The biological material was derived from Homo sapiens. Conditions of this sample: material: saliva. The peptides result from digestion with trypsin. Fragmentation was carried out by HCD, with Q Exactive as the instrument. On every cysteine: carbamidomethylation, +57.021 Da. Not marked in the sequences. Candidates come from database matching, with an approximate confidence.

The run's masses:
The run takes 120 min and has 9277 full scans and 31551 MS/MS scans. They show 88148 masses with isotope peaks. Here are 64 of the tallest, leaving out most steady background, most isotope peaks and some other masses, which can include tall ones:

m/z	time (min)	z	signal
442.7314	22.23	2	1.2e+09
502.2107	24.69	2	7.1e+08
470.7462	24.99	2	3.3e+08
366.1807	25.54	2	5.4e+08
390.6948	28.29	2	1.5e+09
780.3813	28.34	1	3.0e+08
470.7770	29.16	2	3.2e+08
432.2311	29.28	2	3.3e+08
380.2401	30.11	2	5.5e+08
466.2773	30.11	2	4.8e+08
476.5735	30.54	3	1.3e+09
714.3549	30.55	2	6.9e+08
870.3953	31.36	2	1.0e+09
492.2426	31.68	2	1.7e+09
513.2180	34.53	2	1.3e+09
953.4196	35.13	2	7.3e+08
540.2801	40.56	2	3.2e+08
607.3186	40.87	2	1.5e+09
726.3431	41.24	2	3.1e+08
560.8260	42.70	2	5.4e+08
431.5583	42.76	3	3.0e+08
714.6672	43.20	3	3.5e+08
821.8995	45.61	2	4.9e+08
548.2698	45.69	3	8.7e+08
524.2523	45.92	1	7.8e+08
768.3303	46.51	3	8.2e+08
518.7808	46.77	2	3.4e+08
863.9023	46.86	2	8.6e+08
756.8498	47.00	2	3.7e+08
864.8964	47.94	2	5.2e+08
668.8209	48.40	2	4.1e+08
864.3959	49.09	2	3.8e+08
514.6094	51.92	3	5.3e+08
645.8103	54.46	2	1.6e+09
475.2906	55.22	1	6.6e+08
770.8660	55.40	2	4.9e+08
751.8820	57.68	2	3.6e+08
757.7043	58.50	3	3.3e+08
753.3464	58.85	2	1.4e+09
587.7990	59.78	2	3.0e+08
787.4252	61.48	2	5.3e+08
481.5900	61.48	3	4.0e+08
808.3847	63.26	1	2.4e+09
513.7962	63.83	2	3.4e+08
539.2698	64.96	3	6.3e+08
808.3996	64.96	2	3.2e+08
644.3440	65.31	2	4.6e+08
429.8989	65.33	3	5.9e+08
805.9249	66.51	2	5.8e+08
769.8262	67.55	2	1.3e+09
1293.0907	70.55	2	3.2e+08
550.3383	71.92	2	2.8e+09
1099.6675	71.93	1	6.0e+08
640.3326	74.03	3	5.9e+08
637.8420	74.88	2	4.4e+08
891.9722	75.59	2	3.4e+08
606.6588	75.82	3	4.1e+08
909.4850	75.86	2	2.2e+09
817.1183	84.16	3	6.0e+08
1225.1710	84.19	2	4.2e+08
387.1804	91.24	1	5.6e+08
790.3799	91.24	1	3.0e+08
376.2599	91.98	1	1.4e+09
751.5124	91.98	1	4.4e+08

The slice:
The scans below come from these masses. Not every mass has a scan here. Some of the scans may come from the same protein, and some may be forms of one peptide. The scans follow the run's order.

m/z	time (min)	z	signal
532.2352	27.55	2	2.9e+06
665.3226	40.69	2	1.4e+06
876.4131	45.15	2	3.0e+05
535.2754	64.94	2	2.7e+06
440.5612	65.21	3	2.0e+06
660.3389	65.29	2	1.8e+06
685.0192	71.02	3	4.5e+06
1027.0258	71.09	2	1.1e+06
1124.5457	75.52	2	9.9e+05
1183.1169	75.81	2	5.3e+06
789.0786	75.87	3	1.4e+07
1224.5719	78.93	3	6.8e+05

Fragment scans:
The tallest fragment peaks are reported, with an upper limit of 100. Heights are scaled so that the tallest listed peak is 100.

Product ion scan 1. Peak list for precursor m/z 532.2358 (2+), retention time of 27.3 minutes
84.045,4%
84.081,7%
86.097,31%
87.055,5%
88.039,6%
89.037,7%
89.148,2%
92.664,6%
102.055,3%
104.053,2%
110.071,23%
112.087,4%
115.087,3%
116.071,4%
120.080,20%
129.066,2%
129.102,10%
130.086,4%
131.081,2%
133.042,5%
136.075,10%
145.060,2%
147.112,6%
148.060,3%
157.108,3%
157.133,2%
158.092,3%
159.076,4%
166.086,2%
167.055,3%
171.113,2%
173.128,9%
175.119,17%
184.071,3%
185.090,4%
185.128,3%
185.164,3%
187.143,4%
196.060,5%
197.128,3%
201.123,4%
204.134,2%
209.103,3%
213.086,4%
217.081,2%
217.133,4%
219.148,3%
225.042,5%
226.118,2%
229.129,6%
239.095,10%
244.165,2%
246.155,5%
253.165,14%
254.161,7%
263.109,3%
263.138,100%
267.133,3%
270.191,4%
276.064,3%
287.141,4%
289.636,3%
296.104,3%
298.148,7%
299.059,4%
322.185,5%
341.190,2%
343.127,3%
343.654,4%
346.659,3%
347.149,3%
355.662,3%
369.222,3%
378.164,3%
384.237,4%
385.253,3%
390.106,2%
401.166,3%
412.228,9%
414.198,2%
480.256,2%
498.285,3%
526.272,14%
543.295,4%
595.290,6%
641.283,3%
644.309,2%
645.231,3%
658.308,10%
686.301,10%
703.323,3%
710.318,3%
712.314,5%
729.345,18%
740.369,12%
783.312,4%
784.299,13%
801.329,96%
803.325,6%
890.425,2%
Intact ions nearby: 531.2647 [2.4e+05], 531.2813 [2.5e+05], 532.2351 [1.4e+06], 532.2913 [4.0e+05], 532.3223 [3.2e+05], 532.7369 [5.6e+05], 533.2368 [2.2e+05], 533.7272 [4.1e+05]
Best hit: RPSANCDPF, near certain, 99%
From: Glutamine synthetase (GLUL, P15104)
Labelled peaks: {"Imm-N": 87.055, "Imm-D": 88.039, "Imm-R-NH3": 112.087, "Imm-F": 120.080, "Imm-C(cam)": 133.042, "y_1": 166.086, "b_2": 254.161, "y_2": 263.138, "b_3": 341.190, "b_6++": 343.654, "y_3": 378.164, "a_4": 384.237, "int(NCD)": 390.106, "b_7++": 401.166, "b_4": 412.228, "b_5": 526.272, "int(PSANCD)": 645.231, "a_6": 658.308, "b_6": 686.301, "b_7-H2O": 783.312, "b_7-NH3": 784.299, "b_7": 801.329}

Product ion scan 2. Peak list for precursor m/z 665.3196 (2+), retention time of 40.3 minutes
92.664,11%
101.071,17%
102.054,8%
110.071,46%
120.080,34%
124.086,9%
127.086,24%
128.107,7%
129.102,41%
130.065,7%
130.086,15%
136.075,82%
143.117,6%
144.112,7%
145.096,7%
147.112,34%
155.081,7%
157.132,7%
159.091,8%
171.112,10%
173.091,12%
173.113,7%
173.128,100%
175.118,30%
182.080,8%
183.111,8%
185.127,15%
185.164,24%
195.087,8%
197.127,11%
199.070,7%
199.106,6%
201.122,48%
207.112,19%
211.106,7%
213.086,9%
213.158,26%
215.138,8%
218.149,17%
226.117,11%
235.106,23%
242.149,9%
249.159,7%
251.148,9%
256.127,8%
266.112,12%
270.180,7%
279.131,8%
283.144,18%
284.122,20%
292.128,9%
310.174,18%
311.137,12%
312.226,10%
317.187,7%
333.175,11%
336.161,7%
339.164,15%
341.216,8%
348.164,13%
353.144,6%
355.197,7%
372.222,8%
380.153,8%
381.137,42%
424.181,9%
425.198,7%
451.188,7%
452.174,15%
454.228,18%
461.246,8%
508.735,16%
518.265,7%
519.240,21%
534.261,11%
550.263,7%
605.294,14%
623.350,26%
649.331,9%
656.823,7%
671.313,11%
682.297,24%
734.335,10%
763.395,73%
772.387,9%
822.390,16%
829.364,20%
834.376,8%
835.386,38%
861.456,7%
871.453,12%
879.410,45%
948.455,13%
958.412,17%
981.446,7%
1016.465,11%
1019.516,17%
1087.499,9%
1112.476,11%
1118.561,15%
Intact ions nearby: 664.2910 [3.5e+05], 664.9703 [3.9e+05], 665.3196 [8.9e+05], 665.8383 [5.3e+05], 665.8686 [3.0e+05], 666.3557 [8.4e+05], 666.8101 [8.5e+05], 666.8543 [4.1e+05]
Best hit: SLK[+43.0058]EFYGEDAK, very likely, 90%
From: Aldehyde dehydrogenase, dimeric NADP-preferring (ALDH3A1, P30838)
Labelled peaks: {"Imm-E": 102.054, "Imm-F": 120.080, "y_1-H2O": 129.102, "y_1-NH3": 130.086, "Imm-Y": 136.075, "y_1": 147.112, "a_2": 173.128, "b_2-H2O": 183.111, "b_2": 201.122, "y_2": 218.149, "y_3": 333.175, "b_3-NH3": 355.197, "b_3": 372.222, "y_5": 519.240, "y_6": 682.297, "y_7": 829.364, "y_8": 958.412, "b_9": 1112.476}

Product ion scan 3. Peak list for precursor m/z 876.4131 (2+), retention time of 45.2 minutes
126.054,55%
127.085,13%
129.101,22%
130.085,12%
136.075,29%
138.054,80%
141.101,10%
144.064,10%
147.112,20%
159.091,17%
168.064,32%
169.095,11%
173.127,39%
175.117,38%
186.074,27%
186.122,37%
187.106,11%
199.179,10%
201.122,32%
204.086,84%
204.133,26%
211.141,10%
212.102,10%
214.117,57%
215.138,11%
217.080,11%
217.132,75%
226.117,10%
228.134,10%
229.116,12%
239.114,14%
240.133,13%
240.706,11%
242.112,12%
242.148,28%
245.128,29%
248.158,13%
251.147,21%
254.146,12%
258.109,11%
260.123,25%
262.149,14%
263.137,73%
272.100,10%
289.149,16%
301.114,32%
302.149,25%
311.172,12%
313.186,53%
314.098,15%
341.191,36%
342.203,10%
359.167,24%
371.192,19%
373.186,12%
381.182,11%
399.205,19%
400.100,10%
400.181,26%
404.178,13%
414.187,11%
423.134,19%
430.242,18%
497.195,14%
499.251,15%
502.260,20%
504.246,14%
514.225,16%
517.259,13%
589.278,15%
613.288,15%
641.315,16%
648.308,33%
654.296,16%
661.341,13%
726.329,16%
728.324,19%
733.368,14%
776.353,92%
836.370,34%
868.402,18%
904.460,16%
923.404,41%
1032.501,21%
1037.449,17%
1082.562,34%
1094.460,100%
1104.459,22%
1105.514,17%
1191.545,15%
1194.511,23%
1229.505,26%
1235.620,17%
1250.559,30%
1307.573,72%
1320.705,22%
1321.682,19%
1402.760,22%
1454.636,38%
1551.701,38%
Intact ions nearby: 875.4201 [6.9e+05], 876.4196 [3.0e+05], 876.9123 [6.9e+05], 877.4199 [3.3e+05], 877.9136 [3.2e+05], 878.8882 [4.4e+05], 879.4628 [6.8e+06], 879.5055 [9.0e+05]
Best hit: SLPFGGVGNSGMGSYHGK, near certain, 99%
From: Aldehyde dehydrogenase, dimeric NADP-preferring (ALDH3A1, P30838)
Labelled peaks: {"y_1-H2O": 129.101, "y_1-NH3": 130.085, "Imm-Y": 136.075, "y_1": 147.112, "a_2": 173.127, "y_2-H2O": 186.122, "y_2-NH3": 187.106, "b_2": 201.122, "y_2": 204.133, "int(GGV)": 214.117, "int(PFG)": 302.149, "y_3": 341.191, "b_5": 502.260, "y_6": 648.308, "y_14++": 654.296, "y_16++": 776.353, "y_8": 836.370, "y_9": 923.404, "y_10": 1037.449, "y_11": 1094.460, "y_13": 1250.559, "y_14": 1307.573, "y_15": 1454.636, "y_16": 1551.701}

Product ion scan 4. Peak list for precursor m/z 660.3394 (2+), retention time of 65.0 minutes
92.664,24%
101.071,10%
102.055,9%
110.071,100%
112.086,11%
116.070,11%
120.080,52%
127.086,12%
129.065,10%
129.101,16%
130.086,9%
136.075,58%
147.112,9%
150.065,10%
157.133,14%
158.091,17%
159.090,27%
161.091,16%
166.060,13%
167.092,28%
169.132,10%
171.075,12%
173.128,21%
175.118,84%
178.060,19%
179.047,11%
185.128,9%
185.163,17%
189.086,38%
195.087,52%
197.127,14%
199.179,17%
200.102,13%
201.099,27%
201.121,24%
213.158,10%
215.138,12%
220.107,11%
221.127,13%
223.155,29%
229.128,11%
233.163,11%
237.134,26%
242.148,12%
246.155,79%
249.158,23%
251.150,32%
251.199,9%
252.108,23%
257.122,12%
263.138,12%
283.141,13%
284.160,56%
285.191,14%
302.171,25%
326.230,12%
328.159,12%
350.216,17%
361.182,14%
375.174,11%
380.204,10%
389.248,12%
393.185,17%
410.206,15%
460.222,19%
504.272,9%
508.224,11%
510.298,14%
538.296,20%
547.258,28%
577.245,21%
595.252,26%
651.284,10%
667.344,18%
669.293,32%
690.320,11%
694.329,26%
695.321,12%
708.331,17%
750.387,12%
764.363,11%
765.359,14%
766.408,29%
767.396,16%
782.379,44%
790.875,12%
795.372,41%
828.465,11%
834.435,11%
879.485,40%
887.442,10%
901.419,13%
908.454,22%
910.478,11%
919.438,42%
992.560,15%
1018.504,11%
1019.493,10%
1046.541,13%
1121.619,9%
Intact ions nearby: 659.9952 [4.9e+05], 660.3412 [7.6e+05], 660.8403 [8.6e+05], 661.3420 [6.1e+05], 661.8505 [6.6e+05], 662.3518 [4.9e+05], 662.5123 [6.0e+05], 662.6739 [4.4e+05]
Best hit: TSIVHLFEW[+31.9898]R, very likely, 90%
From: Alpha-amylase 1A (AMY1A, P0DUB6) (or a close relative)
Labelled peaks: {"Imm-E": 102.055, "Imm-H": 110.071, "Imm-R-NH3": 112.086, "Imm-F": 120.080, "y_1-NH3": 158.091, "Imm-W": 159.090, "a_2": 161.091, "b_2-H2O": 171.075, "y_1": 175.118, "b_2": 189.086, "b_3-H2O": 284.160, "b_3": 302.171, "int(IVH)": 350.216, "y_2-H2O": 375.174, "y_2": 393.185, "y_6++": 460.222, "a_5": 510.298, "b_5": 538.296, "y_4-H2O": 651.284, "y_4": 669.293, "y_5-H2O": 764.363, "y_5-NH3": 765.359, "y_5": 782.379, "y_6-H2O": 901.419, "y_6": 919.438, "y_7": 1018.504}

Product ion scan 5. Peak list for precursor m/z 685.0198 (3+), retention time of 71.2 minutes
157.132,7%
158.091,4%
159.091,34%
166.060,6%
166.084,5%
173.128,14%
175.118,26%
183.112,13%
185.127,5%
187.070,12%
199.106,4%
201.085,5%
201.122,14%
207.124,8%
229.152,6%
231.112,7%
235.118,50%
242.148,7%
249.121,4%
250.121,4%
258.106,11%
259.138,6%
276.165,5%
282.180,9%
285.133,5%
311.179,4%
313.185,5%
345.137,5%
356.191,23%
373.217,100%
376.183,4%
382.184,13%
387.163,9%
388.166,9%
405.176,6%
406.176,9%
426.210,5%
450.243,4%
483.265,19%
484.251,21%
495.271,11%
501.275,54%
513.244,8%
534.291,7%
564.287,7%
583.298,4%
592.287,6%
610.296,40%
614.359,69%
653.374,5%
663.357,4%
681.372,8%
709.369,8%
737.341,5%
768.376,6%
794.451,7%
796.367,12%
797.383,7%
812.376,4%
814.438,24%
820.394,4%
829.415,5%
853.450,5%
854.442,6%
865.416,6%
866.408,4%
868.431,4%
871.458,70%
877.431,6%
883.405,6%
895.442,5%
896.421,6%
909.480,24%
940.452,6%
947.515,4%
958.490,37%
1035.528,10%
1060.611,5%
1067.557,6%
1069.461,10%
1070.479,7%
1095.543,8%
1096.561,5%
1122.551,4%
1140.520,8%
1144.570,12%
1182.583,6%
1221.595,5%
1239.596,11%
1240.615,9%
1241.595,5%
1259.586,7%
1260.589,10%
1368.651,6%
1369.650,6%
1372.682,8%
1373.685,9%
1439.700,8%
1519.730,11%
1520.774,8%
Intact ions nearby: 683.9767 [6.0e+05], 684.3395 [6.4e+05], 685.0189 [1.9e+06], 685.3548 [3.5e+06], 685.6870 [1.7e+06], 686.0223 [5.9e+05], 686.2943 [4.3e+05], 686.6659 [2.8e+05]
Best hit: VTVPHFLDWSGEALQPTR, near certain, 99%
From: BPI fold-containing family B member 2 (BPIFB2, Q8N4F0)
Labelled peaks: {"int(AL-CO)": 157.132, "y_1-NH3": 158.091, "Imm-W": 159.091, "a_2": 173.128, "y_1": 175.118, "b_2-H2O": 183.112, "int(AL)": 185.127, "int(GE)": 187.070, "int(PT)": 199.106, "int(EA)": 201.085, "b_2": 201.122, "int(PH-CO)": 207.124, "int(PH)": 235.118, "int(LQ)": 242.148, "int(GEA)": 258.106, "y_2-NH3": 259.138, "y_2": 276.165, "b_3-H2O": 282.180, "int(HF)": 285.133, "int(ALQ)": 313.185, "int(SGEA)": 345.137, "y_3-NH3": 356.191, "y_3": 373.217, "int(FLD)": 376.183, "int(PHF)": 382.184, "y_4-H2O": 483.265, "y_4-NH3": 484.251, "int(PHFL)": 495.271, "y_4": 501.275, "int(HFLD)": 513.244, "int(PHFLD)": 610.296, "y_5": 614.359, "a_6": 653.374, "b_6-H2O": 663.357, "b_6": 681.372, "b_7": 794.451, "y_7": 814.438, "y_14-NH3++": 820.394, "y_8-H2O": 853.450, "y_15-H2O++": 868.431, "y_8": 871.458, "y_15++": 877.431, "b_8": 909.480, "y_9": 958.490, "y_10": 1144.570, "b_10": 1182.583, "b_11-H2O": 1221.595, "y_11-H2O": 1241.595, "y_11": 1259.586, "y_11 isotope": 1260.589, "b_12": 1368.651, "b_12 isotope": 1369.650, "y_12": 1372.682, "y_12 isotope": 1373.685, "b_13": 1439.700}

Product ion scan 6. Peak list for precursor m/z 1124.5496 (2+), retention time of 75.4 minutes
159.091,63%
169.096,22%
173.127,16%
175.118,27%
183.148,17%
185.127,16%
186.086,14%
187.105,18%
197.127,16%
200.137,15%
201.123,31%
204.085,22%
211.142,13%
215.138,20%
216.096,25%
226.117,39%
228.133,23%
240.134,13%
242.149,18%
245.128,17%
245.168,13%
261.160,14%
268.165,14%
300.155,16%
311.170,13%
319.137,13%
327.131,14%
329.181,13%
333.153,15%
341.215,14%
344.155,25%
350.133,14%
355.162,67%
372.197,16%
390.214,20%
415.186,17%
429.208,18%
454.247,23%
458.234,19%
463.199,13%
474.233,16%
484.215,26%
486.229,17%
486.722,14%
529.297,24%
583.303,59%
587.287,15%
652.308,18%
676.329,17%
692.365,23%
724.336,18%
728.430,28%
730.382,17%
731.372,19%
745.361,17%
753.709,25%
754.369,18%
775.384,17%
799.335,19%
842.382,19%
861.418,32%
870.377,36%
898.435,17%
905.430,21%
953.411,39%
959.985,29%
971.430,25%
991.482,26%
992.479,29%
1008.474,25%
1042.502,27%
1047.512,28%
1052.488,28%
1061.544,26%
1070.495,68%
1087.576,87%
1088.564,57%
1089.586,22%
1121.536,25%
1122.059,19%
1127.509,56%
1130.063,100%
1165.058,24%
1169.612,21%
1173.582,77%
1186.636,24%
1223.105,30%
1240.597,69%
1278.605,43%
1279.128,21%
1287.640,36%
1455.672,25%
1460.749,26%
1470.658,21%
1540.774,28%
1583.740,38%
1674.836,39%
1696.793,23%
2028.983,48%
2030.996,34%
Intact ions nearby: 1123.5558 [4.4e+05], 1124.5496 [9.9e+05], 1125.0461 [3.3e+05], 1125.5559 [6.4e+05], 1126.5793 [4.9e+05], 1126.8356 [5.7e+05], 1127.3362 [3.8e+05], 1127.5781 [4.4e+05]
Best hit: HVGTEGSMATVGLSQQLFDSAL, very likely, 90%
From: BPI fold-containing family B member 2 (BPIFB2, Q8N4F0)
Labelled peaks: {"y_2-H2O": 185.127, "y_7-H2O": 775.384, "b_8": 799.335, "a_9": 842.382, "b_9": 870.377, "b_10-H2O": 953.411, "b_10": 971.430, "y_9-NH3": 991.482, "y_9-NH3 isotope": 992.479, "a_11": 1042.502, "b_11-H2O": 1052.488, "b_11": 1070.495, "b_12": 1127.509, "b_13": 1240.597, "b_15": 1455.672, "b_16": 1583.740}

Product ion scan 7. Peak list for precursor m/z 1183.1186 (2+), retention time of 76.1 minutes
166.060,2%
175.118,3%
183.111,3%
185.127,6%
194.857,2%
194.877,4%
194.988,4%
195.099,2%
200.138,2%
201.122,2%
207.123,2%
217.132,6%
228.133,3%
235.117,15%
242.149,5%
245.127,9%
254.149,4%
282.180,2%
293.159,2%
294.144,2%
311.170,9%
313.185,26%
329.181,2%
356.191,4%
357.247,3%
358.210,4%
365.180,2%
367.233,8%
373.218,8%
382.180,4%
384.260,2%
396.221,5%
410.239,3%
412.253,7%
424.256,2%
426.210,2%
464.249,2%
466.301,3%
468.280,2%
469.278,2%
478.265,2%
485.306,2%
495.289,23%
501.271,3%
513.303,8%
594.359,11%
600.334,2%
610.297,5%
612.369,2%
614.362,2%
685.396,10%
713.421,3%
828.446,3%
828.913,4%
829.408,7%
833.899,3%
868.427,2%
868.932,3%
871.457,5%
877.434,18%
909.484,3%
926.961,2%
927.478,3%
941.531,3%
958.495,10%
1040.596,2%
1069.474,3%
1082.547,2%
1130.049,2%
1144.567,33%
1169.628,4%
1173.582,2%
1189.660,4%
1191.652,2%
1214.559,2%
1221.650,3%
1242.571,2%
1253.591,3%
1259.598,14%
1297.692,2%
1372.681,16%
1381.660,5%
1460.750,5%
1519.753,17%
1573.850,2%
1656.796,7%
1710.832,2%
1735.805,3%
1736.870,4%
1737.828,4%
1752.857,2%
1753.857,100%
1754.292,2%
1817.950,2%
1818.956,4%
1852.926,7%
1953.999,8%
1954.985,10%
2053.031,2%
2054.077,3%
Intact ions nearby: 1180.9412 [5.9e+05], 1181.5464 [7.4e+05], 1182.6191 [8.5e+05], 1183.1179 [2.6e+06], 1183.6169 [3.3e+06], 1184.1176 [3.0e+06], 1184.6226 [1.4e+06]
Against scan 5, the neutral mass is about 312.19 Da heavier. The peaks in common include scan 5's y_4, y_5, y_8, y_9, y_10, y_11, y_12 and y_15++. Moved by the same mass: scan 5's b_2 to 513.303 (b_5 here), b_8 to 1221.650 (b_11 here).
Best hit: ALQVTVPHFLDWSGEALQPTR, near certain, 99%
From: BPI fold-containing family B member 2 (BPIFB2, Q8N4F0)
Labelled peaks: {"y_1": 175.118, "int(VT-H2O)": 183.111, "b_2": 185.127, "int(QV-CO)": 200.138, "int(VT)": 201.122, "int(PH-CO)": 207.123, "int(QV)": 228.133, "int(PH)": 235.117, "int(LQ)": 242.149, "int(QVT-H2O)": 311.170, "b_3": 313.185, "int(QVT)": 329.181, "y_3-NH3": 356.191, "y_3": 373.218, "a_4": 384.260, "int(ALQP)": 410.239, "b_4": 412.253, "a_5": 485.306, "b_5-H2O": 495.289, "y_4": 501.271, "b_5": 513.303, "b_6-H2O": 594.359, "int(PHFLD)": 610.297, "b_6": 612.369, "y_5": 614.362, "y_6": 685.396, "y_14++": 828.913, "y_14++ isotope": 829.408, "y_15-H2O++": 868.427, "y_15-NH3++": 868.932, "y_8": 871.457, "y_15++": 877.434, "y_16++": 926.961, "y_9": 958.495, "y_19-NH3++": 1082.547, "y_10": 1144.567, "b_11": 1221.650, "y_11-NH3": 1242.571, "y_11": 1259.598, "y_12": 1372.681, "y_13": 1519.753, "y_14": 1656.796, "y_15": 1753.857, "y_16": 1852.926, "y_17": 1953.999, "y_18": 2053.031}

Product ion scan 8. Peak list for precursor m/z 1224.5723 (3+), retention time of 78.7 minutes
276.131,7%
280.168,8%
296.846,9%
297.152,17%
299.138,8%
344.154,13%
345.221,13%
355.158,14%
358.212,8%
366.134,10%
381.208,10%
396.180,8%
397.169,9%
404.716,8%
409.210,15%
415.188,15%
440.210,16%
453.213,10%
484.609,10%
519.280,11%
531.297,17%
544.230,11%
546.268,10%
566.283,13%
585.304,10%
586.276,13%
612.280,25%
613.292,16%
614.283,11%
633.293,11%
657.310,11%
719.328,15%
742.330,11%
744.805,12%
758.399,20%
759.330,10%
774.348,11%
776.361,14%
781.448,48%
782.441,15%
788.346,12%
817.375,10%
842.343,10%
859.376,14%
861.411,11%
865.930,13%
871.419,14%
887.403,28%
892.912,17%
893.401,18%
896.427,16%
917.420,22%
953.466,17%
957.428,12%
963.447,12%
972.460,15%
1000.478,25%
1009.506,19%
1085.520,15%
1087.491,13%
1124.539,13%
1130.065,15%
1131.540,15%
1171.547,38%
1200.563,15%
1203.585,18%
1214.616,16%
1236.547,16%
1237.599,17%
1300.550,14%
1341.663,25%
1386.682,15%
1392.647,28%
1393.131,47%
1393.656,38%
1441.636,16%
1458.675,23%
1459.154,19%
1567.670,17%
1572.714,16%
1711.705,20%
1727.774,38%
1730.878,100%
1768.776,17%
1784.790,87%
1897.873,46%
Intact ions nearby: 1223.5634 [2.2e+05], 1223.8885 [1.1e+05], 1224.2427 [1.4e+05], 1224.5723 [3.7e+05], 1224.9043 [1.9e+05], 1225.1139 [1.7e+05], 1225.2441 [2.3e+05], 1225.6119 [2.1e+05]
Best hit: IAGTNAEVMPAQWEFQ[+0.9840]IGPCEGISMGDHLWVAR, likely, 75% or IAGTNAEVMPAQ[+0.9840]WEFQIGPCEGISMGDHLWVAR, long shot, 10% or anything else, long shot, 15%
The doubt is over which residue is modified.
From: Glutamine synthetase (GLUL, P15104)
Labelled peaks, assuming the first: {"int(PAQ)": 297.152, "int(AGTN)": 344.154, "y_3": 345.221, "b_5-NH3": 440.210, "y_4": 531.297, "y_10++": 586.276, "b_7": 657.310, "y_6": 781.448, "b_9": 887.403, "y_16++": 892.912, "y_8": 953.466, "y_19++": 1087.491, "y_10": 1171.547, "y_21-NH3++": 1236.547, "y_22-NH3++": 1300.550, "y_12": 1341.663, "y_24++": 1393.131, "y_25++": 1458.675, "y_27++": 1572.714, "y_15": 1727.774, "y_16": 1784.790, "y_17": 1897.873}

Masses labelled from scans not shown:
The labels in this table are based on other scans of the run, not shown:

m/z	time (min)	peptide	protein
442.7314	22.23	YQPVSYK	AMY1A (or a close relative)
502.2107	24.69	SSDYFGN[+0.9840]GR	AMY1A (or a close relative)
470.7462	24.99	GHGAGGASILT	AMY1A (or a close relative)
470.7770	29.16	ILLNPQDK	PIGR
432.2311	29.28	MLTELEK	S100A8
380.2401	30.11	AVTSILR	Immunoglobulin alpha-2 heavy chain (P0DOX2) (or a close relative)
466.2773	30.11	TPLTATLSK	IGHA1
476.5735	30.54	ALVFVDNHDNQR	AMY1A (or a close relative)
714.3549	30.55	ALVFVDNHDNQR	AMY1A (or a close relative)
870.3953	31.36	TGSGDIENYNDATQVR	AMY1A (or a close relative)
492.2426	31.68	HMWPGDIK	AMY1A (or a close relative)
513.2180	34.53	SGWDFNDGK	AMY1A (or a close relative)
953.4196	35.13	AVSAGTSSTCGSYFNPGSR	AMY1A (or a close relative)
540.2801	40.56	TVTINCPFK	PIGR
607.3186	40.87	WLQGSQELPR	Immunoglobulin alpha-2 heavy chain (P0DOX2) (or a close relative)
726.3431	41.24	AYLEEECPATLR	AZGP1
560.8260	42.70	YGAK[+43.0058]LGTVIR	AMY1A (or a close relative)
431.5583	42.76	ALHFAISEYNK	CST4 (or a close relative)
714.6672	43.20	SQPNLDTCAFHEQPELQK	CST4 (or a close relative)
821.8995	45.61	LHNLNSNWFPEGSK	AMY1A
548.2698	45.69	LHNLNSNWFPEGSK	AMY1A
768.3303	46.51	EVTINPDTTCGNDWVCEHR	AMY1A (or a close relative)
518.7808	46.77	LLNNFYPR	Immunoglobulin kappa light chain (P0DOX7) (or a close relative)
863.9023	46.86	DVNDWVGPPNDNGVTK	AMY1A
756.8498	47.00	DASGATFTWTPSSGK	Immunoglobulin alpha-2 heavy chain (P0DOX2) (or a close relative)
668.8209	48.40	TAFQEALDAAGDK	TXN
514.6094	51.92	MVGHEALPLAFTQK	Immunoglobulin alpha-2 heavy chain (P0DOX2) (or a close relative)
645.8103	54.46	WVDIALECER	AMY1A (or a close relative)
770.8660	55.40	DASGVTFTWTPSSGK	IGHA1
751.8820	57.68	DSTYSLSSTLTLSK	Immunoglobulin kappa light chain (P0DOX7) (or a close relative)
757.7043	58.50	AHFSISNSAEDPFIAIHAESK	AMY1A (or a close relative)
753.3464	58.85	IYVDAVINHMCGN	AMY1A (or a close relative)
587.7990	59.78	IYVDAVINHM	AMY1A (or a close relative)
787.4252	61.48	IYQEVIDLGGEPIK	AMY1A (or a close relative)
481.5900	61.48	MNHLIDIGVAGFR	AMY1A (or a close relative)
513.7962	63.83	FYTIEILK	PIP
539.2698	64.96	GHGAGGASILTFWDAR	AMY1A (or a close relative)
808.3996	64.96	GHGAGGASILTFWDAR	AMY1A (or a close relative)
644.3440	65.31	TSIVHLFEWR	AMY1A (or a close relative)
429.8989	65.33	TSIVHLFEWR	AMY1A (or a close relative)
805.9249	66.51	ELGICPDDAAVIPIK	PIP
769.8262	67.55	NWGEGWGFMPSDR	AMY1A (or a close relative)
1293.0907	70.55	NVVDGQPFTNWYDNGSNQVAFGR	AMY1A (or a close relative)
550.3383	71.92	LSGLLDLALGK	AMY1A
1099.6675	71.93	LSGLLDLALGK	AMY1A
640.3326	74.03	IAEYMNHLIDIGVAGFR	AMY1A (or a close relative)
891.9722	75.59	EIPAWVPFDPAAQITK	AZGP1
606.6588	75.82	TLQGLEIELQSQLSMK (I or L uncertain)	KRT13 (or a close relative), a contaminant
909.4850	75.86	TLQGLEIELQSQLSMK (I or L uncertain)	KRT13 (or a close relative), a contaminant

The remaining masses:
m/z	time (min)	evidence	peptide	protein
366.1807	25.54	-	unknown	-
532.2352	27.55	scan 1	RPSANCDPF	GLUL
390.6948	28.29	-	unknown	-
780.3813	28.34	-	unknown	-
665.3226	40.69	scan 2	SLK[+43.0058]EFYGEDAK	ALDH3A1
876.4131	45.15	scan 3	SLPFGGVGNSGMGSYHGK	ALDH3A1
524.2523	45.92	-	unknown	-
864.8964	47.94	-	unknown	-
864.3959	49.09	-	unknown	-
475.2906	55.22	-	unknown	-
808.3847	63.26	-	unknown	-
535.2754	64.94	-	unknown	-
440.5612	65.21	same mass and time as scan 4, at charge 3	TSIVHLFEW[+31.9898]R	AMY1A (or a close relative)
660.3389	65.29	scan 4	TSIVHLFEW[+31.9898]R	AMY1A (or a close relative)
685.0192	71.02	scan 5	VTVPHFLDWSGEALQPTR	BPIFB2
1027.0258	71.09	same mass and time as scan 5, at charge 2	VTVPHFLDWSGEALQPTR	BPIFB2
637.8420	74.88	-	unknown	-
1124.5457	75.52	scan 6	HVGTEGSMATVGLSQQLFDSAL	BPIFB2
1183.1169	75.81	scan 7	ALQVTVPHFLDWSGEALQPTR	BPIFB2
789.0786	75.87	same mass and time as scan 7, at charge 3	ALQVTVPHFLDWSGEALQPTR	BPIFB2
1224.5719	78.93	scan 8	IAGTNAEVMPAQWEFQ[+0.9840]IGPCEGISMGDHLWVAR (site uncertain)	GLUL
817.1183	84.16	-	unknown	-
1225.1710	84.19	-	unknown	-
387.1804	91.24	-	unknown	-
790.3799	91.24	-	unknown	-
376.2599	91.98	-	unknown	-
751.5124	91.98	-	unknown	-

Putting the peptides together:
- Scans 1 and 8: 2 peptides of Glutamine synthetase (GLUL, P15104). These scans cover residues 190-222 and 341-349 of its 373 residues.
- Scans 2 and 3: 2 peptides of Aldehyde dehydrogenase, dimeric NADP-preferring (ALDH3A1, P30838). These scans cover residues 267-277 and 399-416 of its 453 residues.
- Scans 5, 6 and 7: 3 peptides of BPI fold-containing family B member 2 (BPIFB2, Q8N4F0). These scans cover residues 48-68 and 247-268 of its 458 residues.